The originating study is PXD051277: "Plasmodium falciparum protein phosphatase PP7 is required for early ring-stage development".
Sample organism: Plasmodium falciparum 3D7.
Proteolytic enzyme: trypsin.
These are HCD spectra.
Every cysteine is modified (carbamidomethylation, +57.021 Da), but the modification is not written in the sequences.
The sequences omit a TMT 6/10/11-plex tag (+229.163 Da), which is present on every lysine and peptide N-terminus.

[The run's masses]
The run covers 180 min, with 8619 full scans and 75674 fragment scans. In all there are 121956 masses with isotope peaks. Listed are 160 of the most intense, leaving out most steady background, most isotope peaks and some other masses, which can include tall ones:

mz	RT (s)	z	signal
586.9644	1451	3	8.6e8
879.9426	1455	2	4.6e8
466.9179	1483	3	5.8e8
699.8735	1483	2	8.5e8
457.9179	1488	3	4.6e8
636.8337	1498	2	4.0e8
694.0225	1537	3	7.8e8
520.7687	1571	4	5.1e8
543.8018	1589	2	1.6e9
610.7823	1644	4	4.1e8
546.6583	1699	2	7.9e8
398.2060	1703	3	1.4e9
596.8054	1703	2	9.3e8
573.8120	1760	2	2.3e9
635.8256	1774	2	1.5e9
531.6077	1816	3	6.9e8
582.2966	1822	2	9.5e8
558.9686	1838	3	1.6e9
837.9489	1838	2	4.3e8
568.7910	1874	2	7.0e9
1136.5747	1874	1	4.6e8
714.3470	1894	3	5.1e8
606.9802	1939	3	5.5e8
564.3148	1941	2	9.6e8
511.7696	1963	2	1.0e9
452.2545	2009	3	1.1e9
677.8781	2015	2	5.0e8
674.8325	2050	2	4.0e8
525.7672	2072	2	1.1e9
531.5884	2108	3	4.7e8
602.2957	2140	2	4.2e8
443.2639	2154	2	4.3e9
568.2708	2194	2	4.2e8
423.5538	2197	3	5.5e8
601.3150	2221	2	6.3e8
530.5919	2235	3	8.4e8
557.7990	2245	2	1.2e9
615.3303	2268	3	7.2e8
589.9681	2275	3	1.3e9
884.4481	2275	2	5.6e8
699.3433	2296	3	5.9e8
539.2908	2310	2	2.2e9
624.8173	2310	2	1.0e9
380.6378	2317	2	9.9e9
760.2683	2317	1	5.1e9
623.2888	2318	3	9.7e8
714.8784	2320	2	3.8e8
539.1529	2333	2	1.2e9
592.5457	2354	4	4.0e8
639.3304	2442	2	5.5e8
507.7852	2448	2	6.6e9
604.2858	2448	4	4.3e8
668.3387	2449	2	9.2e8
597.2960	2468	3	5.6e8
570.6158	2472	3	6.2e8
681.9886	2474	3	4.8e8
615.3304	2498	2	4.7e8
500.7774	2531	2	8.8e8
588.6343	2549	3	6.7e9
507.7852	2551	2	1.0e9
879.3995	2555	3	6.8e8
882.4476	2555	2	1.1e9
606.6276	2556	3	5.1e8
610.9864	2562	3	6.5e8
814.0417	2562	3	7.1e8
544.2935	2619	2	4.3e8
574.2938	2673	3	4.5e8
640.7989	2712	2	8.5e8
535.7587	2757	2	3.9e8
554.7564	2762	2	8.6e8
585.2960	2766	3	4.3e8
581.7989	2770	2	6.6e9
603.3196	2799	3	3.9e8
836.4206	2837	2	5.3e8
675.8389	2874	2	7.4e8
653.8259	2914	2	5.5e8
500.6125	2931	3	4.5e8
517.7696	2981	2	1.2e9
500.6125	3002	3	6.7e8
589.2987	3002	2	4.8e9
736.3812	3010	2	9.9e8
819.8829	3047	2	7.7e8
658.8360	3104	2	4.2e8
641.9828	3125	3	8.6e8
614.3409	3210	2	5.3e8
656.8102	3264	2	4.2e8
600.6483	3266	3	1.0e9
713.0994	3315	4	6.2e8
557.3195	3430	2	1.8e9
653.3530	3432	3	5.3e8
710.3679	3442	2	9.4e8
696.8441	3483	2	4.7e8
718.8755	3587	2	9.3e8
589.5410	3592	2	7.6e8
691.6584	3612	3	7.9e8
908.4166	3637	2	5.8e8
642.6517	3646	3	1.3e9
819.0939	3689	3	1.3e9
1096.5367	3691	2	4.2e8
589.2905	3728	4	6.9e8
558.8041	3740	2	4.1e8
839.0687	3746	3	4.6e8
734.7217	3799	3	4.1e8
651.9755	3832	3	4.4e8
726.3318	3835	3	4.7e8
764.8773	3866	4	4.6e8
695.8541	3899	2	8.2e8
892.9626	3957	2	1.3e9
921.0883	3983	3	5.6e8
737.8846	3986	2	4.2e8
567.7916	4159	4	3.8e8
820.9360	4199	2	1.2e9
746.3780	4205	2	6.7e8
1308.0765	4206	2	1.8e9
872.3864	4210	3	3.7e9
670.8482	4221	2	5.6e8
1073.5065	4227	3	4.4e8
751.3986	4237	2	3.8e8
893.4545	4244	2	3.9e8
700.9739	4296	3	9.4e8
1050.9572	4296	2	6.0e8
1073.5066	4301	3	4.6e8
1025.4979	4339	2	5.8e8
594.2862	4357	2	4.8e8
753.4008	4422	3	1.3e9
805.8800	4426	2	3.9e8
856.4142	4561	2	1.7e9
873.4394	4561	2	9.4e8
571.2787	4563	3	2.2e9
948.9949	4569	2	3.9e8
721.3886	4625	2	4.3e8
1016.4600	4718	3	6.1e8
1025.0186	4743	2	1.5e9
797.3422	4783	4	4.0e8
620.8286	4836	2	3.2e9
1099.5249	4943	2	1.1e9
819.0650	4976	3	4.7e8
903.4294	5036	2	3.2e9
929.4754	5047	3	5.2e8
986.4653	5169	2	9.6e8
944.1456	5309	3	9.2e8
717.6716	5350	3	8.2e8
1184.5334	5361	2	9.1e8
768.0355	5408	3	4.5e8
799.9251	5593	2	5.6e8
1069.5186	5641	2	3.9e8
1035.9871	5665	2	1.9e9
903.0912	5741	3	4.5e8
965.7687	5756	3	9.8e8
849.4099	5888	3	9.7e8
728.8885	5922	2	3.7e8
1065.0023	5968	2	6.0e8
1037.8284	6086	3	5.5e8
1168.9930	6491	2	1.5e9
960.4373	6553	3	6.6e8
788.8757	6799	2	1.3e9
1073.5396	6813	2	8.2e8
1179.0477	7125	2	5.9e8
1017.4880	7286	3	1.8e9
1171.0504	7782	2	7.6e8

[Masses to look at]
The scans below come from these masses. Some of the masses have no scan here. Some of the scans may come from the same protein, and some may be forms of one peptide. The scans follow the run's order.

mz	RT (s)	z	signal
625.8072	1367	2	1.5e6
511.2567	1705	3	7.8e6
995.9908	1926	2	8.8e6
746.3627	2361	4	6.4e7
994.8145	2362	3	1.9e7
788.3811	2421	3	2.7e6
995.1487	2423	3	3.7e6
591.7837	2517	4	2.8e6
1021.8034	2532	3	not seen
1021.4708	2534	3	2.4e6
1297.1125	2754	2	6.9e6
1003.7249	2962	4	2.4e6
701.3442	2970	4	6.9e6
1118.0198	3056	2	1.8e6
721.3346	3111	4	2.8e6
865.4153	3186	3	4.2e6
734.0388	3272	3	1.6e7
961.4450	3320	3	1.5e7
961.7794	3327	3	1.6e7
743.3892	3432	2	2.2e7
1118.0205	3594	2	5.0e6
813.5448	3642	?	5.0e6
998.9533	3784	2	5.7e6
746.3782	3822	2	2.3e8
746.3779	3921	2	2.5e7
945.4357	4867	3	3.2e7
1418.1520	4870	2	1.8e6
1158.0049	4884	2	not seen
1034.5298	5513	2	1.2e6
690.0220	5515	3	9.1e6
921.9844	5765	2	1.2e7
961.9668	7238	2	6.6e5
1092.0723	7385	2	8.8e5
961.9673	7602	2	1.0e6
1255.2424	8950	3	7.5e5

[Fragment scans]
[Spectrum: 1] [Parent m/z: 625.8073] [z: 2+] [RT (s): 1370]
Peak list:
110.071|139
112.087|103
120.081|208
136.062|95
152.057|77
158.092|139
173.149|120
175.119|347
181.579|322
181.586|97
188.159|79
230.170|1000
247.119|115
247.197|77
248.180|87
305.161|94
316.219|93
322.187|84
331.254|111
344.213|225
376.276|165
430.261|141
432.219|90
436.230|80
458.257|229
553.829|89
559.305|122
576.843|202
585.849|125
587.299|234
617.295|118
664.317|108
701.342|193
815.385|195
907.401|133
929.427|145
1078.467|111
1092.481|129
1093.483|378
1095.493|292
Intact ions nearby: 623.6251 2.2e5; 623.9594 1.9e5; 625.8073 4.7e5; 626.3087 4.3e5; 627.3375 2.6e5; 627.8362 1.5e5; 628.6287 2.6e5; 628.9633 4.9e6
Top hit: NNENNNFR (0.99)
Annotation: 175.119 (y1 +R) | 322.187 (y2 +F) | 436.230 (y3 +N) | 664.317 (y5 +NN) | 907.401 (y7 +NE) | 344.213 (b1 +N) | 458.257 (b2 +N) | 587.299 (b3 +E) | 701.342 (b4 +N) | 815.385 (b5 +N) | 929.427 (b6 +N) | 158.092 (y1-NH3) | 305.161 (y2-NH3) | 316.219 (a1) | 430.261 (a2) | 559.305 (a3) | 617.295 (precursor-NH3^2) | 112.087 (imm. R-NH3) | 120.081 (imm. F) | 230.170 (whole tag)

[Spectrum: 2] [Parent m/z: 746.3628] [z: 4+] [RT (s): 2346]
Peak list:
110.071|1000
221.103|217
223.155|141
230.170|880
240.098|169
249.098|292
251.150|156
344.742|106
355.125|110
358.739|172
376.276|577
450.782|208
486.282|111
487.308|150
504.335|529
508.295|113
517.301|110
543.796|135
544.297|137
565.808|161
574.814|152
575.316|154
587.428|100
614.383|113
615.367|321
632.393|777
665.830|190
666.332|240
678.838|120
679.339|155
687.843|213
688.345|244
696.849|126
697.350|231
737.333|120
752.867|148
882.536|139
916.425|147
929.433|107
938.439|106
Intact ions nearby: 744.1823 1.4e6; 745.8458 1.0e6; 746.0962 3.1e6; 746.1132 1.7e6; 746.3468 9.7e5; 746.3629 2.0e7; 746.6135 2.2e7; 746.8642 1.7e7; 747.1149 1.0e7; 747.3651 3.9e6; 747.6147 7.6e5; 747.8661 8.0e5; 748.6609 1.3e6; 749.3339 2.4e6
Top hit: KETT[Phospho]DDEDEQQDQHLQQK (0.60) / KET[Phospho]TDDEDEQQDQHLQQK (0.40)
These differ only in where the modification sits.
Annotation (top candidate): 376.276 (y1 +K) | 504.335 (y2 +Q) | 632.393 (y3 +Q) | 882.536 (y5 +HL) | 587.428 (b1 +K) | 358.739 (b2^2 +E) | 487.308 (y2-NH3) | 614.383 (y3-H2O) | 615.367 (y3-NH3) | 450.782 (b4-H3PO4^2) | 508.295 (b5-H3PO4^2) | 565.808 (b6-H3PO4^2) | 687.843 (b8-H3PO4^2) | 223.155 (internal HL-CO) | 251.150 (internal HL) | 110.071 (imm. H) | 230.170 (whole tag) | 688.345 (b8-H3PO4^2 M+1)

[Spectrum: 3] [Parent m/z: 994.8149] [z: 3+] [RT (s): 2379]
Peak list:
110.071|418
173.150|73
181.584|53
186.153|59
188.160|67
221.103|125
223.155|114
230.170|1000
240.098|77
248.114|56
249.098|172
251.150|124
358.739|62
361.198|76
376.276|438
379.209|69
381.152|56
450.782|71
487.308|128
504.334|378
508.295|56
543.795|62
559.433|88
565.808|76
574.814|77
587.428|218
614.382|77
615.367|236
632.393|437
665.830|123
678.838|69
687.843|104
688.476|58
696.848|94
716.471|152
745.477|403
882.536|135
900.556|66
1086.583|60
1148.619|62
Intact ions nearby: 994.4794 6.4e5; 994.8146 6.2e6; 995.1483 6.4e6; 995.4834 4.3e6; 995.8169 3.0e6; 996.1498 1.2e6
Top hit: KETT[Phospho]DDEDEQQDQHLQQK (0.70) / KET[Phospho]TDDEDEQQDQHLQQK (0.30)
These differ only in where the modification sits.
Annotation (top candidate): 376.276 (y1 +K) | 504.334 (y2 +Q) | 632.393 (y3 +Q) | 745.477 (y4 +L) | 882.536 (y5 +H) | 587.428 (b1 +K) | 716.471 (b2 +E) | 358.739 (b2^2) | 487.308 (y2-NH3) | 614.382 (y3-H2O) | 615.367 (y3-NH3) | 900.556 (b4-H3PO4) | 450.782 (b4-H3PO4^2) | 508.295 (b5-H3PO4^2) | 565.808 (b6-H3PO4^2) | 687.843 (b8-H3PO4^2) | 559.433 (a1) | 688.476 (a2) | 223.155 (internal HL-CO) | 251.150 (internal HL) | 379.209 (internal QHL) | 381.152 (internal DQH) | 110.071 (imm. H) | 230.170 (whole tag)

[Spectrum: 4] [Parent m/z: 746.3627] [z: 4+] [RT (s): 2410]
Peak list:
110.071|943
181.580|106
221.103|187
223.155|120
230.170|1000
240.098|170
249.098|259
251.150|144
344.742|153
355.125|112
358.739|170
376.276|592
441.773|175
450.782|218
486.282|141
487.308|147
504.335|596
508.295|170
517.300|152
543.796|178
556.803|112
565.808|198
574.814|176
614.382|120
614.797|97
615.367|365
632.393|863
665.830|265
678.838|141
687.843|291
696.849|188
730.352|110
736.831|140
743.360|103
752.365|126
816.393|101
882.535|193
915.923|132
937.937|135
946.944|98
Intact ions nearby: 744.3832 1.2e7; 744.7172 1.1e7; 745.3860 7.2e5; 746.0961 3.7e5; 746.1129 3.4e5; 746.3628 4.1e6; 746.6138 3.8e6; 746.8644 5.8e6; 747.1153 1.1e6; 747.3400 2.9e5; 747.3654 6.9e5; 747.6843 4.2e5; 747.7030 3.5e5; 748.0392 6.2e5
Top hit: KETT[Phospho]DDEDEQQDQHLQQK (0.70) / KET[Phospho]TDDEDEQQDQHLQQK (0.30)
These differ only in where the modification sits.
Annotation (top candidate): 376.276 (y1 +K) | 504.335 (y2 +Q) | 632.393 (y3 +Q) | 882.535 (y5 +HL) | 441.773 (y5^2) | 358.739 (b2^2 +KE) | 614.797 (b6^2) | 736.831 (b8^2 +ED) | 487.308 (y2-NH3) | 614.382 (y3-H2O) | 615.367 (y3-NH3) | 450.782 (b4-H3PO4^2) | 508.295 (b5-H3PO4^2) | 565.808 (b6-H3PO4^2) | 687.843 (b8-H3PO4^2) | 752.365 (b9-H3PO4^2) | 816.393 (b10-H3PO4^2) | 937.937 (b12-H3PO4^2) | 223.155 (internal HL-CO) | 251.150 (internal HL) | 110.071 (imm. H) | 230.170 (whole tag)

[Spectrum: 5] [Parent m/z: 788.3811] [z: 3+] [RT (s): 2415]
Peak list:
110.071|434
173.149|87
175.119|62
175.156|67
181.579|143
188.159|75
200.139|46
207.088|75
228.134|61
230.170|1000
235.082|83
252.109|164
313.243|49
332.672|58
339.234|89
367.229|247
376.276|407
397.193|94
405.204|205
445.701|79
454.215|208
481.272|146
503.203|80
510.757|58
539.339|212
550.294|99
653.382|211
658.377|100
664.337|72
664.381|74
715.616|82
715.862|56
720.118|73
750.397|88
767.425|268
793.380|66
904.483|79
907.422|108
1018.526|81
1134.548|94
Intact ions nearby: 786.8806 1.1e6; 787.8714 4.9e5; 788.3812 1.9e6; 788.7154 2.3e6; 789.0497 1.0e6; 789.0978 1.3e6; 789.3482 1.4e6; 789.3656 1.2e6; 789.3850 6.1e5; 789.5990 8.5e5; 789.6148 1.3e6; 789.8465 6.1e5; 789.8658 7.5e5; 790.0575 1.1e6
Top hit: HNS[Phospho]NENLNINHNNYK (0.99)
Annotation: 376.276 (y1 +K) | 539.339 (y2 +Y) | 653.382 (y3 +N) | 767.425 (y4 +N) | 904.483 (y5 +H) | 1018.526 (y6 +N) | 367.229 (b1 +H) | 481.272 (b2 +N) | 503.203 (b6^2) | 750.397 (y4-NH3) | 550.294 (b3-H3PO4) | 664.337 (b4-H3PO4) | 332.672 (b4-H3PO4^2) | 793.380 (b5-H3PO4) | 397.193 (b5-H3PO4^2) | 907.422 (b6-H3PO4) | 454.215 (b6-H3PO4^2) | 510.757 (b7-H3PO4^2) | 1134.548 (b8-H3PO4) | 339.234 (a1) | 200.139 (internal NL-CO) | 228.134 (internal NL) | 252.109 (internal NH) | 110.071 (imm. H) | 230.170 (whole tag)

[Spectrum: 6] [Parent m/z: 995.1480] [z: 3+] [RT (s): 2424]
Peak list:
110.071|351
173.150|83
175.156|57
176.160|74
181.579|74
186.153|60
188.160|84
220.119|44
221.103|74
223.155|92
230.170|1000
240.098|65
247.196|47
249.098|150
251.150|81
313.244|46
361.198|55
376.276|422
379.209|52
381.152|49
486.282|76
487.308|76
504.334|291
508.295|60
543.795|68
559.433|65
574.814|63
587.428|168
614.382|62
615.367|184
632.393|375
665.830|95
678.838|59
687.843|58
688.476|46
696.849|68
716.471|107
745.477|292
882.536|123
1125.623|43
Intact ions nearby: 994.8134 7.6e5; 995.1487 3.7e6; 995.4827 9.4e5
Top hit: KET[Phospho]TDDEDEQQDQHLQQK as its M+1 isotope (0.50) / KETT[Phospho]DDEDEQQDQHLQQK as its M+1 isotope (0.50)
These differ only in where the modification sits.
Annotation (top candidate): 376.276 (y1 +K) | 504.334 (y2 +Q) | 632.393 (y3 +Q) | 745.477 (y4 +L) | 882.536 (y5 +H) | 1125.623 (y7 +DQ) | 587.428 (b1 +K) | 716.471 (b2 +E) | 487.308 (y2-NH3) | 614.382 (y3-H2O) | 615.367 (y3-NH3) | 508.295 (b5-H3PO4^2) | 687.843 (b8-H3PO4^2) | 559.433 (a1) | 688.476 (a2) | 223.155 (internal HL-CO) | 251.150 (internal HL) | 379.209 (internal QHL) | 381.152 (internal DQH) | 110.071 (imm. H) | 230.170 (whole tag)

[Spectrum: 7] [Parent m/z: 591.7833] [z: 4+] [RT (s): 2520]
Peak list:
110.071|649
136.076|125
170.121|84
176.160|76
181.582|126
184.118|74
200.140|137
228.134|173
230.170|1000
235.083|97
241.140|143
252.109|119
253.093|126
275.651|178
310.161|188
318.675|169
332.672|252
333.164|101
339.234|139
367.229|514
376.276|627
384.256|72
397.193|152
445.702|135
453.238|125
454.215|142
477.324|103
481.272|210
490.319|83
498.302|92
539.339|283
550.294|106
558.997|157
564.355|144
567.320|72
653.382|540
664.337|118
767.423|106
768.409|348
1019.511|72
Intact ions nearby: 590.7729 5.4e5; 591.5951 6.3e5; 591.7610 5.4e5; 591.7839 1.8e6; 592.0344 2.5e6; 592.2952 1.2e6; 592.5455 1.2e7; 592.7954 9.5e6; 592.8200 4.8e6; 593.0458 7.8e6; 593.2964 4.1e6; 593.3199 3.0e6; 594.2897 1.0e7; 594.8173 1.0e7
Compared with scan 5, this peptide measures about 0.98 Da heavier. The peaks in common include that scan's b1, b2, y1, y2 and y3. Shifted by that mass: scan 5's y4 to 768.409, y6 to 1019.511.
Top hit: HNS[Phospho]NENLNINHN[Deamidated]NYK (0.85)
Annotation: 376.276 (y1 +K) | 539.339 (y2 +Y) | 653.382 (y3 +N) | 768.409 (y4 +N[Deamidated]) | 453.238 (y5^2 +H) | 1019.511 (y6 +N) | 367.229 (b1 +H) | 184.118 (b1^2) | 481.272 (b2 +N) | 241.140 (b2^2) | 550.294 (b3-H3PO4) | 275.651 (b3-H3PO4^2) | 664.337 (b4-H3PO4) | 332.672 (b4-H3PO4^2) | 397.193 (b5-H3PO4^2) | 454.215 (b6-H3PO4^2) | 339.234 (a1) | 200.140 (internal NL-CO) | 228.134 (internal NL) | 252.109 (internal NH) | 253.093 (internal HN[Deamidated]) | 110.071 (imm. H) | 136.076 (imm. Y) | 230.170 (whole tag)

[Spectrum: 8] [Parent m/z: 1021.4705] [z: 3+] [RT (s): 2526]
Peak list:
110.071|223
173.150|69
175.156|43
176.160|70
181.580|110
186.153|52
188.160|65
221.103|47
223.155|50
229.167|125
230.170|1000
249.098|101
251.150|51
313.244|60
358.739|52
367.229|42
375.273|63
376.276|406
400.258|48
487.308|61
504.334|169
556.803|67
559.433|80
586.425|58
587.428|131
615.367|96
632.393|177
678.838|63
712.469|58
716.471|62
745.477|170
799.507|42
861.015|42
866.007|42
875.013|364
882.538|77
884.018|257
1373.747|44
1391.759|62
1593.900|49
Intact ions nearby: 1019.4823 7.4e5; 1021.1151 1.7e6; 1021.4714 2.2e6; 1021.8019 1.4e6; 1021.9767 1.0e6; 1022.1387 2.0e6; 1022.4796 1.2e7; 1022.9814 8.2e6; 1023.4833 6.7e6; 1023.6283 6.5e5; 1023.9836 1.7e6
Top hit: KET[Phospho]T[Phospho]DDEDEQQDQHLQQK (0.90)
Annotation: 376.276 (y1 +K) | 504.334 (y2 +Q) | 632.393 (y3 +Q) | 745.477 (y4 +L) | 882.538 (y5 +H) | 587.428 (b1 +K) | 716.471 (b2 +E) | 358.739 (b2^2) | 487.308 (y2-NH3) | 615.367 (y3-NH3) | 799.507 (b3-H3PO4) | 400.258 (b3-H3PO4^2) | 559.433 (a1) | 110.071 (imm. H) | 230.170 (whole tag)

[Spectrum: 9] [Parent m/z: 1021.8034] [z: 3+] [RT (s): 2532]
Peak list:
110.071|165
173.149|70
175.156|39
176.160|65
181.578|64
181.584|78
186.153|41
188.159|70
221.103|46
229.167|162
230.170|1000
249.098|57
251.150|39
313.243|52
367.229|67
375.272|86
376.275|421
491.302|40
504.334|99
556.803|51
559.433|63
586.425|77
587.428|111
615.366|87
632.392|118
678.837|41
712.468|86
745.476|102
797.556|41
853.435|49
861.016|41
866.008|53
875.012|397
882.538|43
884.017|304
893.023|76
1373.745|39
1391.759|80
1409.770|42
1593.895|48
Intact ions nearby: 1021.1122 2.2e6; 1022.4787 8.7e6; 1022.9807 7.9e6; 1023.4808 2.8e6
Top hit: KET[Phospho]T[Phospho]DDEDEQQDQHLQQK as its M+1 isotope (0.90)
Annotation: 376.275 (y1 +K) | 504.334 (y2 +Q) | 632.392 (y3 +Q) | 745.476 (y4 +L) | 882.538 (y5 +H) | 587.428 (b1 +K) | 615.366 (y3-NH3) | 559.433 (a1) | 110.071 (imm. H) | 230.170 (whole tag)

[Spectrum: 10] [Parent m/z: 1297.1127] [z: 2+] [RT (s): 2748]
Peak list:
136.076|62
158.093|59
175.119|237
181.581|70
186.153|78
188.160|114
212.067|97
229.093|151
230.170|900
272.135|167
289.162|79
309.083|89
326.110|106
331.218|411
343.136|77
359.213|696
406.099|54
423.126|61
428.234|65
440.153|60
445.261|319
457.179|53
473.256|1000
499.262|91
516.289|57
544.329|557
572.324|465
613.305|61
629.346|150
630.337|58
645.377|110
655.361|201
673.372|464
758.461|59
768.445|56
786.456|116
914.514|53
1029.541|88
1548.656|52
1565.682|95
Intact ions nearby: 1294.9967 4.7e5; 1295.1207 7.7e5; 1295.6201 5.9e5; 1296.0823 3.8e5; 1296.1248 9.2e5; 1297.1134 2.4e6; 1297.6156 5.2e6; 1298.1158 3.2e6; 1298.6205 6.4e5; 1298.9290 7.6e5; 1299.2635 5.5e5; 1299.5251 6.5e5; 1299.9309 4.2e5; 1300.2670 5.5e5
Top hit: ENVTIQDNYSNNNNNNNINR (0.99)
Annotation: 175.119 (y1 +R) | 289.162 (y2 +N) | 516.289 (y4 +NI) | 630.337 (y5 +N) | 359.213 (b1 +E) | 473.256 (b2 +N) | 572.324 (b3 +V) | 673.372 (b4 +T) | 786.456 (b5 +I) | 914.514 (b6 +Q) | 1029.541 (b7 +D) | 158.093 (y1-NH3) | 272.135 (y2-NH3) | 499.262 (y4-NH3) | 613.305 (y5-NH3) | 655.361 (b4-H2O) | 768.445 (b5-H2O) | 331.218 (a1) | 445.261 (a2) | 544.329 (a3) | 645.377 (a4) | 758.461 (a5) | 229.093 (internal NN) | 343.136 (internal NNN) | 457.179 (internal NNNN) | 136.076 (imm. Y) | 230.170 (whole tag)

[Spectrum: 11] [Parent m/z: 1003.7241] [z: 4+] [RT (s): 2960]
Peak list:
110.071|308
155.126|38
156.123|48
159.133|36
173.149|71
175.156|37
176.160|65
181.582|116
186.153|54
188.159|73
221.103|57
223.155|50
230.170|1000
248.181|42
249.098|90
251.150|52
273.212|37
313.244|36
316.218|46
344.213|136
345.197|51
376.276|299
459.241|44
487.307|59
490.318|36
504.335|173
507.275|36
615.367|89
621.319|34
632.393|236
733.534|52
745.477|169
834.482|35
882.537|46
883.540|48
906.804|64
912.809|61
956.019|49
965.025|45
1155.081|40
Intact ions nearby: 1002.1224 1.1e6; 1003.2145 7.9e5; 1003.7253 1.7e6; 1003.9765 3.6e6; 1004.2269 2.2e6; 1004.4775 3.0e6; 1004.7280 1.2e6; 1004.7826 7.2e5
Top hit: NYNS[Phospho]NKKETT[Phospho]DDEDEQQDQHLQQK (0.35) / NYNS[Phospho]NKKET[Phospho]TDDEDEQQDQHLQQK (0.35) / NYNSNKKET[Phospho]T[Phospho]DDEDEQQDQHLQQK (0.15)
These differ only in where the modification sits.
Annotation (top candidate): 376.276 (y1 +K) | 504.335 (y2 +Q) | 632.393 (y3 +Q) | 745.477 (y4 +L) | 882.537 (y5 +H) | 344.213 (b1 +N) | 507.275 (b2 +Y) | 621.319 (b3 +N) | 487.307 (y2-NH3) | 615.367 (y3-NH3) | 316.218 (a1) | 223.155 (internal HL-CO) | 251.150 (internal HL) | 110.071 (imm. H) | 230.170 (whole tag) | 883.540 (y5 M+1)

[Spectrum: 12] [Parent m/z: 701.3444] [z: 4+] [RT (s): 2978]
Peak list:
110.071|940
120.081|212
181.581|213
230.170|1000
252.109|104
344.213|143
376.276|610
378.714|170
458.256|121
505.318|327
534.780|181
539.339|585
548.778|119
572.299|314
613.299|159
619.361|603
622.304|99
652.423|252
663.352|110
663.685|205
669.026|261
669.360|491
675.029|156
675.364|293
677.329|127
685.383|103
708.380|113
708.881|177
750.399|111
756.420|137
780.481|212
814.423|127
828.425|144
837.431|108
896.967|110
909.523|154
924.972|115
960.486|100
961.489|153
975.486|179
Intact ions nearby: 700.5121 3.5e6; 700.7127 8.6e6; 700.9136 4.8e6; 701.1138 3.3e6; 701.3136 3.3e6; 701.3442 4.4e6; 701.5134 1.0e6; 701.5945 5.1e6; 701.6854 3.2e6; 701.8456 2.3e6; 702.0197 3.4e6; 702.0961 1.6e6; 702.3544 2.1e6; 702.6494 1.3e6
Top hit: NNNIEEKDTSS[Phospho]FEHNEK (0.40) / NNNIEEKDTS[Phospho]SFEHNEK (0.35) / NNNIEEKDT[Phospho]SSFEHNEK (0.25)
These differ only in where the modification sits.
Annotation (top candidate): 376.276 (y1 +K) | 505.318 (y2 +E) | 619.361 (y3 +N) | 756.420 (y4 +H) | 378.714 (y4^2) | 344.213 (b1 +N) | 458.256 (b2 +N) | 572.299 (b3 +N) | 685.383 (b4 +I) | 814.423 (b5 +E) | 708.380 (b8^2 +EKD) | 252.109 (internal HN) | 110.071 (imm. H) | 120.081 (imm. F) | 230.170 (whole tag) | 708.881 (b8^2 M+1)

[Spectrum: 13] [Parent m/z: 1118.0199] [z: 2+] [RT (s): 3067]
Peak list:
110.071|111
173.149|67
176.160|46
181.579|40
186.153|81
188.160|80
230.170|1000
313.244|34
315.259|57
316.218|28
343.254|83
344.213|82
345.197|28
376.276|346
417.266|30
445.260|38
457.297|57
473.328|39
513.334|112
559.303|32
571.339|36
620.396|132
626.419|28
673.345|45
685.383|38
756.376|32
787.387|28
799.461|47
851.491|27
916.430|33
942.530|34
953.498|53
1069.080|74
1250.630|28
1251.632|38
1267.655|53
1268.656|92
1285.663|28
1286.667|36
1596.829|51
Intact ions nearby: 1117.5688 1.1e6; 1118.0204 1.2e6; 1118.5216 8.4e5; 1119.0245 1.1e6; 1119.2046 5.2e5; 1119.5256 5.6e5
Top hit: NTNNNETSNDTT[Phospho]PFK (0.50) / NTNNNET[Phospho]SNDTTPFK (0.15) / NTNNNETS[Phospho]NDTTPFK (0.15) / NTNNNETSNDT[Phospho]TPFK (0.15)
These differ only in where the modification sits.
Annotation (top candidate): 376.276 (y1 +K) | 620.396 (y3 +PF) | 344.213 (b1 +N) | 445.260 (b2 +T) | 559.303 (b3 +N) | 673.345 (b4 +N) | 787.387 (b5 +N) | 916.430 (b6 +E) | 316.218 (a1) | 417.266 (a2) | 230.170 (whole tag)

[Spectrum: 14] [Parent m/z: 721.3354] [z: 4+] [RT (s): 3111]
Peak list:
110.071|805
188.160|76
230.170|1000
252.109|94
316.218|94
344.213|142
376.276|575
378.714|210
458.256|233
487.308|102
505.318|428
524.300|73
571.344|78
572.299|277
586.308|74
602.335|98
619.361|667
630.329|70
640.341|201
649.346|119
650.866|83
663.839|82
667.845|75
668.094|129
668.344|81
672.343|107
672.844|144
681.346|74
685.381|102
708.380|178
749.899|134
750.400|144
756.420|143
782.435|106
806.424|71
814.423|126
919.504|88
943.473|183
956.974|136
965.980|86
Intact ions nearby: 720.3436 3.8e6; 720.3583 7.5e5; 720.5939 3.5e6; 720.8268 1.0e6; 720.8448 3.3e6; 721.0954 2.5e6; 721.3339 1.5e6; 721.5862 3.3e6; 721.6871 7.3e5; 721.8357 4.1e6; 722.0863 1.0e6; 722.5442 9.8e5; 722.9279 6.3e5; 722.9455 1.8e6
Top hit: NNNIEEKDT[Phospho]SS[Phospho]FEHNEK (0.55) / NNNIEEKDT[Phospho]S[Phospho]SFEHNEK (0.30) / NNNIEEKDTS[Phospho]S[Phospho]FEHNEK (0.10)
These differ only in where the modification sits.
Annotation (top candidate): 376.276 (y1 +K) | 505.318 (y2 +E) | 619.361 (y3 +N) | 756.420 (y4 +H) | 378.714 (y4^2) | 344.213 (b1 +N) | 458.256 (b2 +N) | 572.299 (b3 +N) | 685.381 (b4 +I) | 814.423 (b5 +E) | 943.473 (b6 +E) | 650.866 (b7^2 +K) | 708.380 (b8^2 +D) | 487.308 (y2-H2O) | 602.335 (y3-NH3) | 749.899 (b9-H3PO4^2) | 316.218 (a1) | 252.109 (internal HN) | 110.071 (imm. H) | 230.170 (whole tag) | 750.400 (b9-H3PO4^2 M+1)

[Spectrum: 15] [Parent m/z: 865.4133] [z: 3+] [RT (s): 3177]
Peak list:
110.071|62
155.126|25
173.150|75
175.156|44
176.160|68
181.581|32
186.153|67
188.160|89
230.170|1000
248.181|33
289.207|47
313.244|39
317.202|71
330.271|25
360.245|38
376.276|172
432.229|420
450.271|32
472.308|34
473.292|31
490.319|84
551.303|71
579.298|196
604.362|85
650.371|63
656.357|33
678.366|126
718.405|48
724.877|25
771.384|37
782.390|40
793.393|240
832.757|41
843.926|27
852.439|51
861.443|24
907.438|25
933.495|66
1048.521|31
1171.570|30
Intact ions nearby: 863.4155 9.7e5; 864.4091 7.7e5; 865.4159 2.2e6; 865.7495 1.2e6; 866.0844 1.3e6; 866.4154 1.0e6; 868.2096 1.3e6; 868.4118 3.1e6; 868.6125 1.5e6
Top hit: SDFVN[Deamidated]NKS[Phospho]DDNTNNNK (0.90)
Annotation: 376.276 (y1 +K) | 490.319 (y2 +N) | 604.362 (y3 +N) | 718.405 (y4 +N) | 933.495 (y6 +NT) | 1048.521 (y7 +D) | 317.202 (b1 +S) | 432.229 (b2 +D) | 579.298 (b3 +F) | 678.366 (b4 +V) | 793.393 (b5 +N[Deamidated]) | 907.438 (b6 +N) | 472.308 (y2-H2O) | 473.292 (y2-NH3) | 852.439 (y11-H3PO4^2) | 724.877 (b9-H3PO4^2) | 782.390 (b10-H3PO4^2) | 289.207 (a1) | 551.303 (a3) | 650.371 (a4) | 832.757 (precursor-H3PO4^3) | 230.170 (whole tag)

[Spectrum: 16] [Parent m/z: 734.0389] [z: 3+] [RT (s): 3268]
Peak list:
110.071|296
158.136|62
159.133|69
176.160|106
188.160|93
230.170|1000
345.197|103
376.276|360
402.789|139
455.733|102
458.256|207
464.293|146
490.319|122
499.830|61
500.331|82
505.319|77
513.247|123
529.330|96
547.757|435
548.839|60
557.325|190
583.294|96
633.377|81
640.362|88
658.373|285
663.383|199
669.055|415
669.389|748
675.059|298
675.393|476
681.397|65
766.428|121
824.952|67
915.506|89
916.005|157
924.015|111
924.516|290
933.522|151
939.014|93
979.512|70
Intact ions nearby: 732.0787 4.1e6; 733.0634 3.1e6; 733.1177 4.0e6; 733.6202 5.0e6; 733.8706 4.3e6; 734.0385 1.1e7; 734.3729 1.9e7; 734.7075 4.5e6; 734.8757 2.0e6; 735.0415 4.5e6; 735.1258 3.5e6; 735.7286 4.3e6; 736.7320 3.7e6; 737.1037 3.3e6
Top hit: DRKS[Phospho]VS[Phospho]FEQEK (0.90)
Annotation: 376.276 (y1 +K) | 505.319 (y2 +E) | 633.377 (y3 +Q) | 345.197 (b1 +D) | 464.293 (b4-H3PO4^2) | 230.170 (whole tag)

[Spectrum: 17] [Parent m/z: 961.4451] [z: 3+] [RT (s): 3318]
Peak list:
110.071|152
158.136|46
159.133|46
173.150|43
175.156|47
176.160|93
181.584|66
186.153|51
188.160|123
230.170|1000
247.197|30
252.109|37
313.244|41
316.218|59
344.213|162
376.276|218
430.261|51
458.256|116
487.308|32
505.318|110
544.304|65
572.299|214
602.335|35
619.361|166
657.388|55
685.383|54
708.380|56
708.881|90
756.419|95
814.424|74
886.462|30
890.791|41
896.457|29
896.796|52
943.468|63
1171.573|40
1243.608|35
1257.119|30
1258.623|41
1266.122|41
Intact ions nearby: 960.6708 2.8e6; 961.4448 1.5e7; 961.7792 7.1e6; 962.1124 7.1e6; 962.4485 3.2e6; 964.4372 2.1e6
Top hit: NNNIEEKDTS[Phospho]S[Phospho]FEHNEK (0.40) / NNNIEEKDT[Phospho]S[Phospho]SFEHNEK (0.30) / NNNIEEKDT[Phospho]SS[Phospho]FEHNEK (0.30)
These differ only in where the modification sits.
Annotation (top candidate): 376.276 (y1 +K) | 505.318 (y2 +E) | 619.361 (y3 +N) | 756.419 (y4 +H) | 344.213 (b1 +N) | 458.256 (b2 +N) | 572.299 (b3 +N) | 685.383 (b4 +I) | 814.424 (b5 +E) | 943.468 (b6 +E) | 708.380 (b8^2 +KD) | 487.308 (y2-H2O) | 602.335 (y3-NH3) | 316.218 (a1) | 430.261 (a2) | 544.304 (a3) | 657.388 (a4) | 252.109 (internal HN) | 110.071 (imm. H) | 230.170 (whole tag) | 708.881 (b8^2 M+1)

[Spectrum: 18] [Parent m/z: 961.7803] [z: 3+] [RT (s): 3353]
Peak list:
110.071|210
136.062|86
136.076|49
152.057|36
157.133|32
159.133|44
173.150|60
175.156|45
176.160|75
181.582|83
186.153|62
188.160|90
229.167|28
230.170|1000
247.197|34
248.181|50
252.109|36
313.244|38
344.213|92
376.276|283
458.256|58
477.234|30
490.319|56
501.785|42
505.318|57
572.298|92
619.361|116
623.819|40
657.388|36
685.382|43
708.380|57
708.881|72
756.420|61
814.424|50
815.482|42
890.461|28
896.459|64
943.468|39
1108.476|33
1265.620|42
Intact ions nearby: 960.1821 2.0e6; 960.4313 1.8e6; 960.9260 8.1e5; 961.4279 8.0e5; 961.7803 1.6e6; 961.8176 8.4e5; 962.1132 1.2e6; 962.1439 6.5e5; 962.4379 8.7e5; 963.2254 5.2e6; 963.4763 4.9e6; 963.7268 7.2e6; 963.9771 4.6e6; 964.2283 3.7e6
Top hit: NNNIEEKDTS[Phospho]S[Phospho]FEHNEK as its M+1 isotope (0.40) / NNNIEEKDT[Phospho]S[Phospho]SFEHNEK as its M+1 isotope (0.30) / NNNIEEKDT[Phospho]SS[Phospho]FEHNEK as its M+1 isotope (0.30)
These differ only in where the modification sits.
Annotation (top candidate): 376.276 (y1 +K) | 505.318 (y2 +E) | 619.361 (y3 +N) | 756.420 (y4 +H) | 344.213 (b1 +N) | 458.256 (b2 +N) | 572.298 (b3 +N) | 685.382 (b4 +I) | 814.424 (b5 +E) | 943.468 (b6 +E) | 708.380 (b8^2 +KD) | 657.388 (a4) | 110.071 (imm. H) | 230.170 (whole tag) | 708.881 (b8^2 M+1)

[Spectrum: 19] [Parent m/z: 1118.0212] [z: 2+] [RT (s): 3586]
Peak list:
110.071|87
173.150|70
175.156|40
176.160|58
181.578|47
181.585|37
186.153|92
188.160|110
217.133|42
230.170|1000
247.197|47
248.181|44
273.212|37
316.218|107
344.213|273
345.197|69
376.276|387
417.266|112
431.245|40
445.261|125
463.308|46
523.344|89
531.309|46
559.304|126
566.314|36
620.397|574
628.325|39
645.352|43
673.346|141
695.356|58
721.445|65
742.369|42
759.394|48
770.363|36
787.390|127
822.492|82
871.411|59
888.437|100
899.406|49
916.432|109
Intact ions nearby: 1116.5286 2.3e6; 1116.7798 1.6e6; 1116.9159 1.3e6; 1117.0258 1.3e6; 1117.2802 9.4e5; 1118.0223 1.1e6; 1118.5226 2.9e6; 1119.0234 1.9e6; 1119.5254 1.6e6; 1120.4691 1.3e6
Top hit: NTNNNET[Phospho]SNDTTPFK (0.55) / NTNNNETS[Phospho]NDTTPFK (0.40)
These differ only in where the modification sits.
Annotation (top candidate): 376.276 (y1 +K) | 523.344 (y2 +F) | 620.397 (y3 +P) | 721.445 (y4 +T) | 822.492 (y5 +T) | 344.213 (b1 +N) | 445.261 (b2 +T) | 559.304 (b3 +N) | 673.346 (b4 +N) | 787.390 (b5 +N) | 916.432 (b6 +E) | 770.363 (b5-NH3) | 899.406 (b6-NH3) | 316.218 (a1) | 417.266 (a2) | 531.309 (a3) | 645.352 (a4) | 759.394 (a5) | 888.437 (a6) | 230.170 (whole tag)

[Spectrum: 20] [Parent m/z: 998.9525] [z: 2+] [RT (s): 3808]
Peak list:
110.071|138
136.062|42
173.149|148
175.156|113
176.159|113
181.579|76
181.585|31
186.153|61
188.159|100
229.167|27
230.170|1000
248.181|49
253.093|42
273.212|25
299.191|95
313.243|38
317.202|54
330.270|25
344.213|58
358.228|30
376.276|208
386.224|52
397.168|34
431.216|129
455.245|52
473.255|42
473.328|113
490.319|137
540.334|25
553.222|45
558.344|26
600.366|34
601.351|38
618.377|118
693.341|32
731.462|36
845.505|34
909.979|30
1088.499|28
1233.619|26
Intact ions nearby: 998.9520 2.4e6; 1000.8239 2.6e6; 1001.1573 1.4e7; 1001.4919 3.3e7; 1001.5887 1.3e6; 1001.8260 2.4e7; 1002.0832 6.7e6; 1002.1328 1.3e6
Top hit: S[Phospho]SS[Phospho]LCNNNIQNK (0.50) / SS[Phospho]S[Phospho]LCNNNIQNK (0.45)
These differ only in where the modification sits.
Annotation (top candidate): 376.276 (y1 +K) | 490.319 (y2 +N) | 618.377 (y3 +Q) | 731.462 (y4 +I) | 845.505 (y5 +N) | 1233.619 (y8 +CNN) | 397.168 (b1 +S[Phospho]) | 600.366 (y3-H2O) | 601.351 (y3-NH3) | 386.224 (b2-H3PO4) | 553.222 (b3-H3PO4) | 230.170 (whole tag)

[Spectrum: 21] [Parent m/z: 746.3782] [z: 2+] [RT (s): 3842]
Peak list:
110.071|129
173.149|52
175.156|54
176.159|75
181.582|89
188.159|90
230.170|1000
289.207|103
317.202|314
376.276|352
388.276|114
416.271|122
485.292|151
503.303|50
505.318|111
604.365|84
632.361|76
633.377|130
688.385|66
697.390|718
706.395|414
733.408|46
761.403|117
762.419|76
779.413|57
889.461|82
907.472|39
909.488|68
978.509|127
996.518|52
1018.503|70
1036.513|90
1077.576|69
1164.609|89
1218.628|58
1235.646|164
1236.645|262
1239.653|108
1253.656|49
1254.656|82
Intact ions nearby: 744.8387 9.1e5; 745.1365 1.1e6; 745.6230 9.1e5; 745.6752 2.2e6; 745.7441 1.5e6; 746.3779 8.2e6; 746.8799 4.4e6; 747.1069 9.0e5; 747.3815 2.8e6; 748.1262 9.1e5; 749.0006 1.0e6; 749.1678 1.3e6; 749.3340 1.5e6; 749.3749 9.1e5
Relative to scan 16, this peptide measures about 708.35 Da lighter. Recurring here: that scan's y1, y2 and y3.
Top hit: SVS[Phospho]FEQEK (0.99)
Annotation: 376.276 (y1 +K) | 505.318 (y2 +E) | 633.377 (y3 +Q) | 762.419 (y4 +E) | 909.488 (y5 +F) | 317.202 (b1 +S) | 416.271 (b2 +V) | 978.509 (y6-H3PO4) | 1077.576 (y7-H3PO4) | 485.292 (b3-H3PO4) | 632.361 (b4-H3PO4) | 761.403 (b5-H3PO4) | 889.461 (b6-H3PO4) | 1018.503 (b7-H3PO4) | 289.207 (a1) | 388.276 (a2) | 697.390 (precursor-H3PO4^2) | 230.170 (whole tag)

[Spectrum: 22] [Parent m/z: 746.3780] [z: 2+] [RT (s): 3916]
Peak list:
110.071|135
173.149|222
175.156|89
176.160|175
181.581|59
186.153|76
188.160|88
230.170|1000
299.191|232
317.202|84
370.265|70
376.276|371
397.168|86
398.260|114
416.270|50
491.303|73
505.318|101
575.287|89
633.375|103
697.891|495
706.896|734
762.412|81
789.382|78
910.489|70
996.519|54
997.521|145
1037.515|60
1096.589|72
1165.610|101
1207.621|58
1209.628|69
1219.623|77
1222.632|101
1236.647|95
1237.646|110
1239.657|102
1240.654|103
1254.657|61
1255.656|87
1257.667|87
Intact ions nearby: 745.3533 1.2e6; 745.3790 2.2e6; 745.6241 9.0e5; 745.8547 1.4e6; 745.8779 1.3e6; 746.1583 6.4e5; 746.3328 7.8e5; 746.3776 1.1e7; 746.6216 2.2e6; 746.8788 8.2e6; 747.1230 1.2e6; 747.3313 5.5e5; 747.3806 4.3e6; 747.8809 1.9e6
The same precursor as scan 21. A modification may sit on another residue here, which would move the fragments between the two sites. Recurring here: scan 21's y1, y2, y3 and y4.
Top hit: S[Phospho]VSFEQEK (0.85) / SVS[Phospho]FEQEK (0.05)
These differ only in where the modification sits.
Annotation (top candidate): 376.276 (y1 +K) | 505.318 (y2 +E) | 633.375 (y3 +Q) | 762.412 (y4 +E) | 996.519 (y6 +SF) | 397.168 (b1 +S[Phospho]) | 398.260 (b2-H3PO4) | 230.170 (whole tag)

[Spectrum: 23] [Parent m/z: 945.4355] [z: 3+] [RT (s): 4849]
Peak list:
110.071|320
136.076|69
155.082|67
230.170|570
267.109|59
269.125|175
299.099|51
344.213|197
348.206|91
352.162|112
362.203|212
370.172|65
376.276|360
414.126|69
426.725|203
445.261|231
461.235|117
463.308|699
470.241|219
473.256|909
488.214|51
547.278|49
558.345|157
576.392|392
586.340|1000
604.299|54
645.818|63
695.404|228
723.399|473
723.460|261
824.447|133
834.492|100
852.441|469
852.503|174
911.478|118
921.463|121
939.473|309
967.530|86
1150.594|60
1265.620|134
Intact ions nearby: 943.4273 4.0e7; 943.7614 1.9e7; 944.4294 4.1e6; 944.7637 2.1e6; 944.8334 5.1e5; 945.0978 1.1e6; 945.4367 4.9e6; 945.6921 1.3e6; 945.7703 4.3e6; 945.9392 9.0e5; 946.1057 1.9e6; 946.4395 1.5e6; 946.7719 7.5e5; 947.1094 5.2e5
Top hit: NELHESPGNTYDS[Phospho]NDEFLSK (0.75) / NELHESPGNT[Phospho]YDSNDEFLSK (0.25)
These differ only in where the modification sits.
Annotation (top candidate): 376.276 (y1 +K) | 463.308 (y2 +S) | 576.392 (y3 +L) | 723.460 (y4 +F) | 852.503 (y5 +E) | 967.530 (y6 +D) | 344.213 (b1 +N) | 473.256 (b2 +E) | 586.340 (b3 +L) | 723.399 (b4 +H) | 362.203 (b4^2) | 852.441 (b5 +E) | 426.725 (b5^2) | 939.473 (b6 +S) | 470.241 (b6^2) | 547.278 (b8^2 +PG) | 604.299 (b9^2 +N) | 834.492 (y5-H2O) | 1150.594 (y8-H3PO4) | 1265.620 (y9-H3PO4) | 921.463 (b6-H2O) | 461.235 (b6-H2O^2) | 645.818 (b10-H2O^2) | 445.261 (a2) | 558.345 (a3) | 695.404 (a4) | 824.447 (a5) | 911.478 (a6) | 155.082 (internal PG) | 267.109 (internal HE) | 269.125 (internal PGN) | 370.172 (internal PGNT) | 110.071 (imm. H) | 136.076 (imm. Y) | 230.170 (whole tag)

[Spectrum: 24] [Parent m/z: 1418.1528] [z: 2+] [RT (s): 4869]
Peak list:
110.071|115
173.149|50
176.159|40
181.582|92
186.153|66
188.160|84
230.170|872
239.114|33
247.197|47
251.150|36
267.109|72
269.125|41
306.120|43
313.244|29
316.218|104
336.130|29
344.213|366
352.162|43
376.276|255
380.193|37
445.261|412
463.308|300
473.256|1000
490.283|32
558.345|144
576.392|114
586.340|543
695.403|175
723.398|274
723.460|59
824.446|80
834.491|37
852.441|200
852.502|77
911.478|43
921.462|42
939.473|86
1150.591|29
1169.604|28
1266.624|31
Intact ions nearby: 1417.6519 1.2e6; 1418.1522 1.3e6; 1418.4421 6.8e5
Top hit: NELHESPGNTYDS[Phospho]NDEFLSK as its M+1 isotope (0.70) / NELHESPGNTY[Phospho]DSNDEFLSK as its M+1 isotope (0.15) / NELHESPGNT[Phospho]YDSNDEFLSK as its M+1 isotope (0.10)
These differ only in where the modification sits.
Annotation (top candidate): 376.276 (y1 +K) | 463.308 (y2 +S) | 576.392 (y3 +L) | 723.460 (y4 +F) | 852.502 (y5 +E) | 344.213 (b1 +N) | 473.256 (b2 +E) | 586.340 (b3 +L) | 723.398 (b4 +H) | 852.441 (b5 +E) | 939.473 (b6 +S) | 834.491 (y5-H2O) | 1150.591 (y8-H3PO4) | 921.462 (b6-H2O) | 316.218 (a1) | 445.261 (a2) | 558.345 (a3) | 695.403 (a4) | 824.446 (a5) | 911.478 (a6) | 239.114 (internal HE-CO) | 251.150 (internal LH) | 267.109 (internal HE) | 269.125 (internal PGN) | 380.193 (internal ELH) | 110.071 (imm. H) | 230.170 (whole tag)

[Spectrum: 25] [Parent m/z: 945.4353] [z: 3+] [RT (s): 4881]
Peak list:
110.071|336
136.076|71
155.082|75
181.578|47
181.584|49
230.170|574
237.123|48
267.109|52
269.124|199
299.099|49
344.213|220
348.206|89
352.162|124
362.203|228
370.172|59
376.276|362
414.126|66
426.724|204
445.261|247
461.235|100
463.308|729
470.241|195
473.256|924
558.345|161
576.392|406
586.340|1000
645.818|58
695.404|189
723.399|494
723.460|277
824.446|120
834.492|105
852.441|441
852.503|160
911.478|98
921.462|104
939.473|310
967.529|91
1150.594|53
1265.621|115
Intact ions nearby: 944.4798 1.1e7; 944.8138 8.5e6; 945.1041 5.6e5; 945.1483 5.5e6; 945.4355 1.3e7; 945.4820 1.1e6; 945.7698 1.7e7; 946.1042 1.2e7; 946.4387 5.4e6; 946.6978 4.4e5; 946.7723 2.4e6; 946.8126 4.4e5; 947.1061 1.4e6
Top hit: NELHESPGNTYDS[Phospho]NDEFLSK (0.60) / NELHESPGNT[Phospho]YDSNDEFLSK (0.35)
These differ only in where the modification sits.
Annotation (top candidate): 376.276 (y1 +K) | 463.308 (y2 +S) | 576.392 (y3 +L) | 723.460 (y4 +F) | 852.503 (y5 +E) | 967.529 (y6 +D) | 344.213 (b1 +N) | 473.256 (b2 +E) | 586.340 (b3 +L) | 723.399 (b4 +H) | 362.203 (b4^2) | 852.441 (b5 +E) | 426.724 (b5^2) | 939.473 (b6 +S) | 470.241 (b6^2) | 834.492 (y5-H2O) | 1150.594 (y8-H3PO4) | 1265.621 (y9-H3PO4) | 921.462 (b6-H2O) | 461.235 (b6-H2O^2) | 645.818 (b10-H2O^2) | 445.261 (a2) | 558.345 (a3) | 695.404 (a4) | 824.446 (a5) | 911.478 (a6) | 155.082 (internal PG) | 267.109 (internal HE) | 269.124 (internal PGN) | 370.172 (internal PGNT) | 110.071 (imm. H) | 136.076 (imm. Y) | 230.170 (whole tag)

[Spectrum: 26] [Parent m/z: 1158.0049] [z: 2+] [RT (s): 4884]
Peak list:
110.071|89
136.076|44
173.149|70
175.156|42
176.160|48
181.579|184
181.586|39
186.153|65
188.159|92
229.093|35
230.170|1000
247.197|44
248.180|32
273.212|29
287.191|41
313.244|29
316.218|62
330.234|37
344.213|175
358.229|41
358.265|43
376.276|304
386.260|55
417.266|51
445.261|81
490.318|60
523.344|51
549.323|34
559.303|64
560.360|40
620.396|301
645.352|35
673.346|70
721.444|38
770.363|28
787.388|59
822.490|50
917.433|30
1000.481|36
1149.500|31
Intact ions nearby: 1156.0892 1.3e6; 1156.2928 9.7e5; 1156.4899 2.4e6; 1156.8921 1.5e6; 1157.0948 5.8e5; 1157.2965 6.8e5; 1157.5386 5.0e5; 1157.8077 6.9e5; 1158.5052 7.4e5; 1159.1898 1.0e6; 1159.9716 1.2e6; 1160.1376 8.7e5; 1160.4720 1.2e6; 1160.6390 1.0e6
Top hit: NTNNNET[Phospho]S[Phospho]NDTTPFK (0.95)
Annotation: 376.276 (y1 +K) | 523.344 (y2 +F) | 620.396 (y3 +P) | 721.444 (y4 +T) | 822.490 (y5 +T) | 344.213 (b1 +N) | 445.261 (b2 +T) | 559.303 (b3 +N) | 673.346 (b4 +N) | 787.388 (b5 +N) | 358.265 (y1-H2O) | 770.363 (b5-NH3) | 316.218 (a1) | 417.266 (a2) | 645.352 (a4) | 230.170 (whole tag)

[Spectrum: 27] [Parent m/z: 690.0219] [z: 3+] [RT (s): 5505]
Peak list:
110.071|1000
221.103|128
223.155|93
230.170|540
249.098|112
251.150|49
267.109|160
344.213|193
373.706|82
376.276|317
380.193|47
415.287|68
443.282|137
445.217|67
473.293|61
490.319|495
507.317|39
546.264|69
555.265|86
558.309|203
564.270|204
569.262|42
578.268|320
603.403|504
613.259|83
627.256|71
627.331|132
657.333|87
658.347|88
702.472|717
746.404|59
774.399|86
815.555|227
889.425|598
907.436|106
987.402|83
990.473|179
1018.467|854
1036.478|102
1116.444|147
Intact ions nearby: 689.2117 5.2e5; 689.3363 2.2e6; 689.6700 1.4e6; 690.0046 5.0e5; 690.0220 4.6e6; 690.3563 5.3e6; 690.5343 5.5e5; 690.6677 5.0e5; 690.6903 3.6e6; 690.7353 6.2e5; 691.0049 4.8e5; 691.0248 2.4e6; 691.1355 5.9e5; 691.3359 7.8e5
Top hit: NVDS[Phospho]FDEHIVINK (0.99)
Annotation: 376.276 (y1 +K) | 490.319 (y2 +N) | 603.403 (y3 +I) | 702.472 (y4 +V) | 815.555 (y5 +I) | 344.213 (b1 +N) | 443.282 (b2 +V) | 558.309 (b3 +D) | 987.402 (b6 +S[Phospho]FD) | 1116.444 (b7 +E) | 627.256 (b8^2 +H) | 473.293 (y2-NH3) | 627.331 (b4-H3PO4) | 774.399 (b5-H3PO4) | 889.425 (b6-H3PO4) | 1018.467 (b7-H3PO4) | 578.268 (b8-H3PO4^2) | 415.287 (a2) | 223.155 (internal HI-CO) | 249.098 (internal EH-H2O) | 251.150 (internal HI) | 267.109 (internal EH) | 380.193 (internal EHI) | 110.071 (imm. H) | 230.170 (whole tag)

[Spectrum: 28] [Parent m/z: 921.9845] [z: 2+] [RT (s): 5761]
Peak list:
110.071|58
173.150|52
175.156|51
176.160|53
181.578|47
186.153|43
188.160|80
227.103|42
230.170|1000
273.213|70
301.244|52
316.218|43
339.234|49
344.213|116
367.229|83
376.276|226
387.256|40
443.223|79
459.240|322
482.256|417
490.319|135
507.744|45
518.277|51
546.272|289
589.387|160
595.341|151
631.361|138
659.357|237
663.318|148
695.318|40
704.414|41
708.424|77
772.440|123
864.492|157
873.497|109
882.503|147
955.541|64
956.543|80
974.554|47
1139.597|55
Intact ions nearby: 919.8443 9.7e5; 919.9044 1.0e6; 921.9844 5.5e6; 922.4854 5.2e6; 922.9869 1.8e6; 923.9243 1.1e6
Top hit: NDSIISS[Phospho]LDVNK (0.50) / NDSIIS[Phospho]SLDVNK (0.50)
These differ only in where the modification sits.
Annotation (top candidate): 376.276 (y1 +K) | 490.319 (y2 +N) | 589.387 (y3 +V) | 704.414 (y4 +D) | 344.213 (b1 +N) | 459.240 (b2 +D) | 546.272 (b3 +S) | 659.357 (b4 +I) | 772.440 (b5 +I) | 316.218 (a1) | 518.277 (a3) | 631.361 (a4) | 230.170 (whole tag)

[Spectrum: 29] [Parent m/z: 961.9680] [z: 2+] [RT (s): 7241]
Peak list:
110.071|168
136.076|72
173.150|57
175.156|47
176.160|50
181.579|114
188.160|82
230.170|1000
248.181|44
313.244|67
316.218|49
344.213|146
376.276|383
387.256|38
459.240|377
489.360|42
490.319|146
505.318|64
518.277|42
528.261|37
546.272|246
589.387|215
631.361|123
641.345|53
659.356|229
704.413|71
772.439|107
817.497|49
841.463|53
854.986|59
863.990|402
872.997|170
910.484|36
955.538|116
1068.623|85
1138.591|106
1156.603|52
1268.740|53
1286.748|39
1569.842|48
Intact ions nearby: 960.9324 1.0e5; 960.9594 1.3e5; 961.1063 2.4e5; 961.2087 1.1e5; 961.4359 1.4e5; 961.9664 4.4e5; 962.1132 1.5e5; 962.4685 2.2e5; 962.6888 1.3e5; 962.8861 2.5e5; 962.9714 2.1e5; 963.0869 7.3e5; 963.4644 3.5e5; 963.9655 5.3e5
Top hit: NDSIIS[Phospho]S[Phospho]LDVNK (0.99)
Annotation: 376.276 (y1 +K) | 490.319 (y2 +N) | 589.387 (y3 +V) | 704.413 (y4 +D) | 817.497 (y5 +L) | 344.213 (b1 +N) | 459.240 (b2 +D) | 546.272 (b3 +S) | 659.356 (b4 +I) | 772.439 (b5 +I) | 528.261 (b3-H2O) | 641.345 (b4-H2O) | 841.463 (b6-H3PO4) | 316.218 (a1) | 518.277 (a3) | 631.361 (a4) | 230.170 (whole tag)

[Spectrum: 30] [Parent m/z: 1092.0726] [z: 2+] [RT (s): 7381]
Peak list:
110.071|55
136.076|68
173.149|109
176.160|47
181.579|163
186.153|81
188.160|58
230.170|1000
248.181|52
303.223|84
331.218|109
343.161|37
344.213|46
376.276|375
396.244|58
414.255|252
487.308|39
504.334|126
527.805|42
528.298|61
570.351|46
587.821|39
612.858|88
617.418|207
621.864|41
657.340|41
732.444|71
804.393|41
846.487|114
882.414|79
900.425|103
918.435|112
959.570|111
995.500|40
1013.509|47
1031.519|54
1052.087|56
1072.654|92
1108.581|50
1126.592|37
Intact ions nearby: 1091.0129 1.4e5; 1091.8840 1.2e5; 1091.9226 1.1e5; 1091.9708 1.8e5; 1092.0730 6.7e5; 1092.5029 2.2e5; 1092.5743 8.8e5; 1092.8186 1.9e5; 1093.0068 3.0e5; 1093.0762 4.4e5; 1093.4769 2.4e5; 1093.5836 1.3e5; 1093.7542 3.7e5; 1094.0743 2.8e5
Top hit: TT[Phospho]NEENILLNDLQK (0.98)
Annotation: 376.276 (y1 +K) | 504.334 (y2 +Q) | 617.418 (y3 +L) | 732.444 (y4 +D) | 846.487 (y5 +N) | 959.570 (y6 +L) | 1072.654 (y7 +L) | 331.218 (b1 +T) | 487.308 (y2-NH3) | 414.255 (b2-H3PO4) | 528.298 (b3-H3PO4) | 657.340 (b4-H3PO4) | 900.425 (b6-H3PO4) | 1013.509 (b7-H3PO4) | 1126.592 (b8-H3PO4) | 303.223 (a1) | 343.161 (internal LND) | 230.170 (whole tag)

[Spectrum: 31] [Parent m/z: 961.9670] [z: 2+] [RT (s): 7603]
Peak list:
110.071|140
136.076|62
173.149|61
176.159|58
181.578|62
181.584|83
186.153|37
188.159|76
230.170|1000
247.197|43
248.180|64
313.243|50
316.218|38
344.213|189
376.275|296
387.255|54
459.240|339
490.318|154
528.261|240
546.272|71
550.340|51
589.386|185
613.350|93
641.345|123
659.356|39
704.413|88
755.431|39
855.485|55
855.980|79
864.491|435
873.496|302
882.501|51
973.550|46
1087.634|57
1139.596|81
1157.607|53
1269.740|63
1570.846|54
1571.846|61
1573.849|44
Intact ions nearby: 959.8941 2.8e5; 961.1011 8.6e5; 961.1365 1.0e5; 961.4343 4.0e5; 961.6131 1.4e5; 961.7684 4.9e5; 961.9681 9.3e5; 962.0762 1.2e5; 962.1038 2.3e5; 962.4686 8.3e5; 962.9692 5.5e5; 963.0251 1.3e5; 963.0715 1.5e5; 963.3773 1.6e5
Top hit: NDS[Phospho]IIS[Phospho]SLDVNK (0.50) / NDS[Phospho]IISS[Phospho]LDVNK (0.30) / NDSIIS[Phospho]S[Phospho]LDVNK (0.15)
These differ only in where the modification sits.
Annotation (top candidate): 376.275 (y1 +K) | 490.318 (y2 +N) | 589.386 (y3 +V) | 704.413 (y4 +D) | 344.213 (b1 +N) | 459.240 (b2 +D) | 973.550 (y7-H3PO4) | 528.261 (b3-H3PO4) | 641.345 (b4-H3PO4) | 316.218 (a1) | 230.170 (whole tag)

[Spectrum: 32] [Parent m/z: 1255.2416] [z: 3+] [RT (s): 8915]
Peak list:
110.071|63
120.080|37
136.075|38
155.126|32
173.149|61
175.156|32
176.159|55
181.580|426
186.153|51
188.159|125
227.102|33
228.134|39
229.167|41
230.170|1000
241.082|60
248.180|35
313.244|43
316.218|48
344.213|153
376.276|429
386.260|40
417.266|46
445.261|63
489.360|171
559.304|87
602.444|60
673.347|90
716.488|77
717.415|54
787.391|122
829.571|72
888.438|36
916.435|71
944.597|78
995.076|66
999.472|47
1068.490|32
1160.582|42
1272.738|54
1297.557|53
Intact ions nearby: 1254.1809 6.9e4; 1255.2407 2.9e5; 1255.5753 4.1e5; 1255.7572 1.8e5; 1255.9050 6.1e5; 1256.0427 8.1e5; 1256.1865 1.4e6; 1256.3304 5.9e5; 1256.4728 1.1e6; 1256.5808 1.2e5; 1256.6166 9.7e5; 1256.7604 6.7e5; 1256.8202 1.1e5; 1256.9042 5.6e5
Top hit: NTNNNET[Phospho]S[Phospho]NDTT[Phospho]PFKDVNDDINILK (0.40) / NTNNNET[Phospho]SNDT[Phospho]T[Phospho]PFKDVNDDINILK (0.30) / NTNNNETS[Phospho]NDT[Phospho]T[Phospho]PFKDVNDDINILK (0.15) / NTNNNET[Phospho]S[Phospho]NDT[Phospho]TPFKDVNDDINILK (0.10)
These differ only in where the modification sits.
Annotation (top candidate): 376.276 (y1 +K) | 489.360 (y2 +L) | 602.444 (y3 +I) | 716.488 (y4 +N) | 829.571 (y5 +I) | 944.597 (y6 +D) | 1272.738 (y9 +VND) | 995.076 (y13^2) | 344.213 (b1 +N) | 445.261 (b2 +T) | 559.304 (b3 +N) | 673.347 (b4 +N) | 787.391 (b5 +N) | 916.435 (b6 +E) | 999.472 (b7-H3PO4) | 316.218 (a1) | 417.266 (a2) | 888.438 (a6) | 228.134 (internal IN) | 717.415 (internal PFKD) | 120.080 (imm. F) | 230.170 (whole tag)

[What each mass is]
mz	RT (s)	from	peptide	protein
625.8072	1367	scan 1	NNENNNFR	Zinc finger protein, putative (Q8IJW2)
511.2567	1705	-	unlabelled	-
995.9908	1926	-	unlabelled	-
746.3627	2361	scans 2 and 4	KETT[Phospho]DDEDEQQDQHLQQK (site uncertain)	Zinc finger protein, putative (Q8IJW2)
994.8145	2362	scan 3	KETT[Phospho]DDEDEQQDQHLQQK (site uncertain)	Zinc finger protein, putative (Q8IJW2)
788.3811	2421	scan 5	HNS[Phospho]NENLNINHNNYK	Zinc finger protein, putative (Q8IJW2)
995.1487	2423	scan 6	KET[Phospho]TDDEDEQQDQHLQQK as its M+1 isotope (site uncertain)	Zinc finger protein, putative (Q8IJW2)
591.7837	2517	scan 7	HNS[Phospho]NENLNINHN[Deamidated]NYK	Zinc finger protein, putative (Q8IJW2)
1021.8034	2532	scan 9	KET[Phospho]T[Phospho]DDEDEQQDQHLQQK as its M+1 isotope	Zinc finger protein, putative (Q8IJW2)
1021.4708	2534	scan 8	KET[Phospho]T[Phospho]DDEDEQQDQHLQQK	Zinc finger protein, putative (Q8IJW2)
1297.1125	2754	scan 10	ENVTIQDNYSNNNNNNNINR	Zinc finger protein, putative (Q8IJW2)
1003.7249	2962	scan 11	NYNS[Phospho]NKKETT[Phospho]DDEDEQQDQHLQQK (site uncertain)	Zinc finger protein, putative (Q8IJW2)
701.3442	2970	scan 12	NNNIEEKDTSS[Phospho]FEHNEK (site uncertain)	Zinc finger protein, putative (Q8IJW2)
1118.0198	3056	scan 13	NTNNNETSNDTT[Phospho]PFK (site uncertain)	Zinc finger protein, putative (Q8IJW2)
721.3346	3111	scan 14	NNNIEEKDT[Phospho]SS[Phospho]FEHNEK (site uncertain)	Zinc finger protein, putative (Q8IJW2)
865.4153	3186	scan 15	SDFVN[Deamidated]NKS[Phospho]DDNTNNNK	Zinc finger protein, putative (Q8IJW2)
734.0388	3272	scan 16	DRKS[Phospho]VS[Phospho]FEQEK	Zinc finger protein, putative (Q8IJW2)
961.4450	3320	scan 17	NNNIEEKDTS[Phospho]S[Phospho]FEHNEK (site uncertain)	Zinc finger protein, putative (Q8IJW2)
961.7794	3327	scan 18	NNNIEEKDTS[Phospho]S[Phospho]FEHNEK as its M+1 isotope (site uncertain)	Zinc finger protein, putative (Q8IJW2)
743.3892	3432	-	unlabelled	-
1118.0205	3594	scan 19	NTNNNET[Phospho]SNDTTPFK (site uncertain)	Zinc finger protein, putative (Q8IJW2)
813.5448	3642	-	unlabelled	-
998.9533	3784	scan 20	S[Phospho]SS[Phospho]LCNNNIQNK (site uncertain)	Zinc finger protein, putative (Q8IJW2)
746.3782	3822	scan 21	SVS[Phospho]FEQEK	Zinc finger protein, putative (Q8IJW2)
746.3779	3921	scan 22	S[Phospho]VSFEQEK (site uncertain)	Zinc finger protein, putative (Q8IJW2)
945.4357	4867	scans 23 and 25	NELHESPGNTYDS[Phospho]NDEFLSK (site uncertain)	Zinc finger protein, putative (Q8IJW2)
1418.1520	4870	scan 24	NELHESPGNTYDS[Phospho]NDEFLSK as its M+1 isotope (site uncertain)	Zinc finger protein, putative (Q8IJW2)
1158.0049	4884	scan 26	NTNNNET[Phospho]S[Phospho]NDTTPFK	Zinc finger protein, putative (Q8IJW2)
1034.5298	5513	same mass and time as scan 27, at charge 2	NVDS[Phospho]FDEHIVINK	Zinc finger protein, putative (Q8IJW2)
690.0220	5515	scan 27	NVDS[Phospho]FDEHIVINK	Zinc finger protein, putative (Q8IJW2)
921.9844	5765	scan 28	NDSIISS[Phospho]LDVNK (site uncertain)	Zinc finger protein, putative (Q8IJW2)
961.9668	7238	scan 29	NDSIIS[Phospho]S[Phospho]LDVNK	Zinc finger protein, putative (Q8IJW2)
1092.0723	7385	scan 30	TT[Phospho]NEENILLNDLQK	Zinc finger protein, putative (Q8IJW2)
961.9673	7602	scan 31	NDS[Phospho]IIS[Phospho]SLDVNK (site uncertain)	Zinc finger protein, putative (Q8IJW2)
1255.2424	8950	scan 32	NTNNNET[Phospho]S[Phospho]NDTT[Phospho]PFKDVNDDINILK (site uncertain)	Zinc finger protein, putative (Q8IJW2)

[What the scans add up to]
- Scans 1, 2, 3, 4, 5, 6, 7, 8, 9, 10, 11, 12, 13, 14, 15, 16, 17, 18, 19, 20, 21, 22, 23, 24, 25, 26, 27, 28, 29, 30, 31 and 32: 16 peptides of Zinc finger protein, putative (PF3D7_1008100, Q8IJW2). These scans cover residues 12-19, 439-477, 516-535, 835-845, 1120-1149, 1345-1356, 1374-1385, 1577-1600, 1693-1727 and 1731-1746 of its 3853 residues.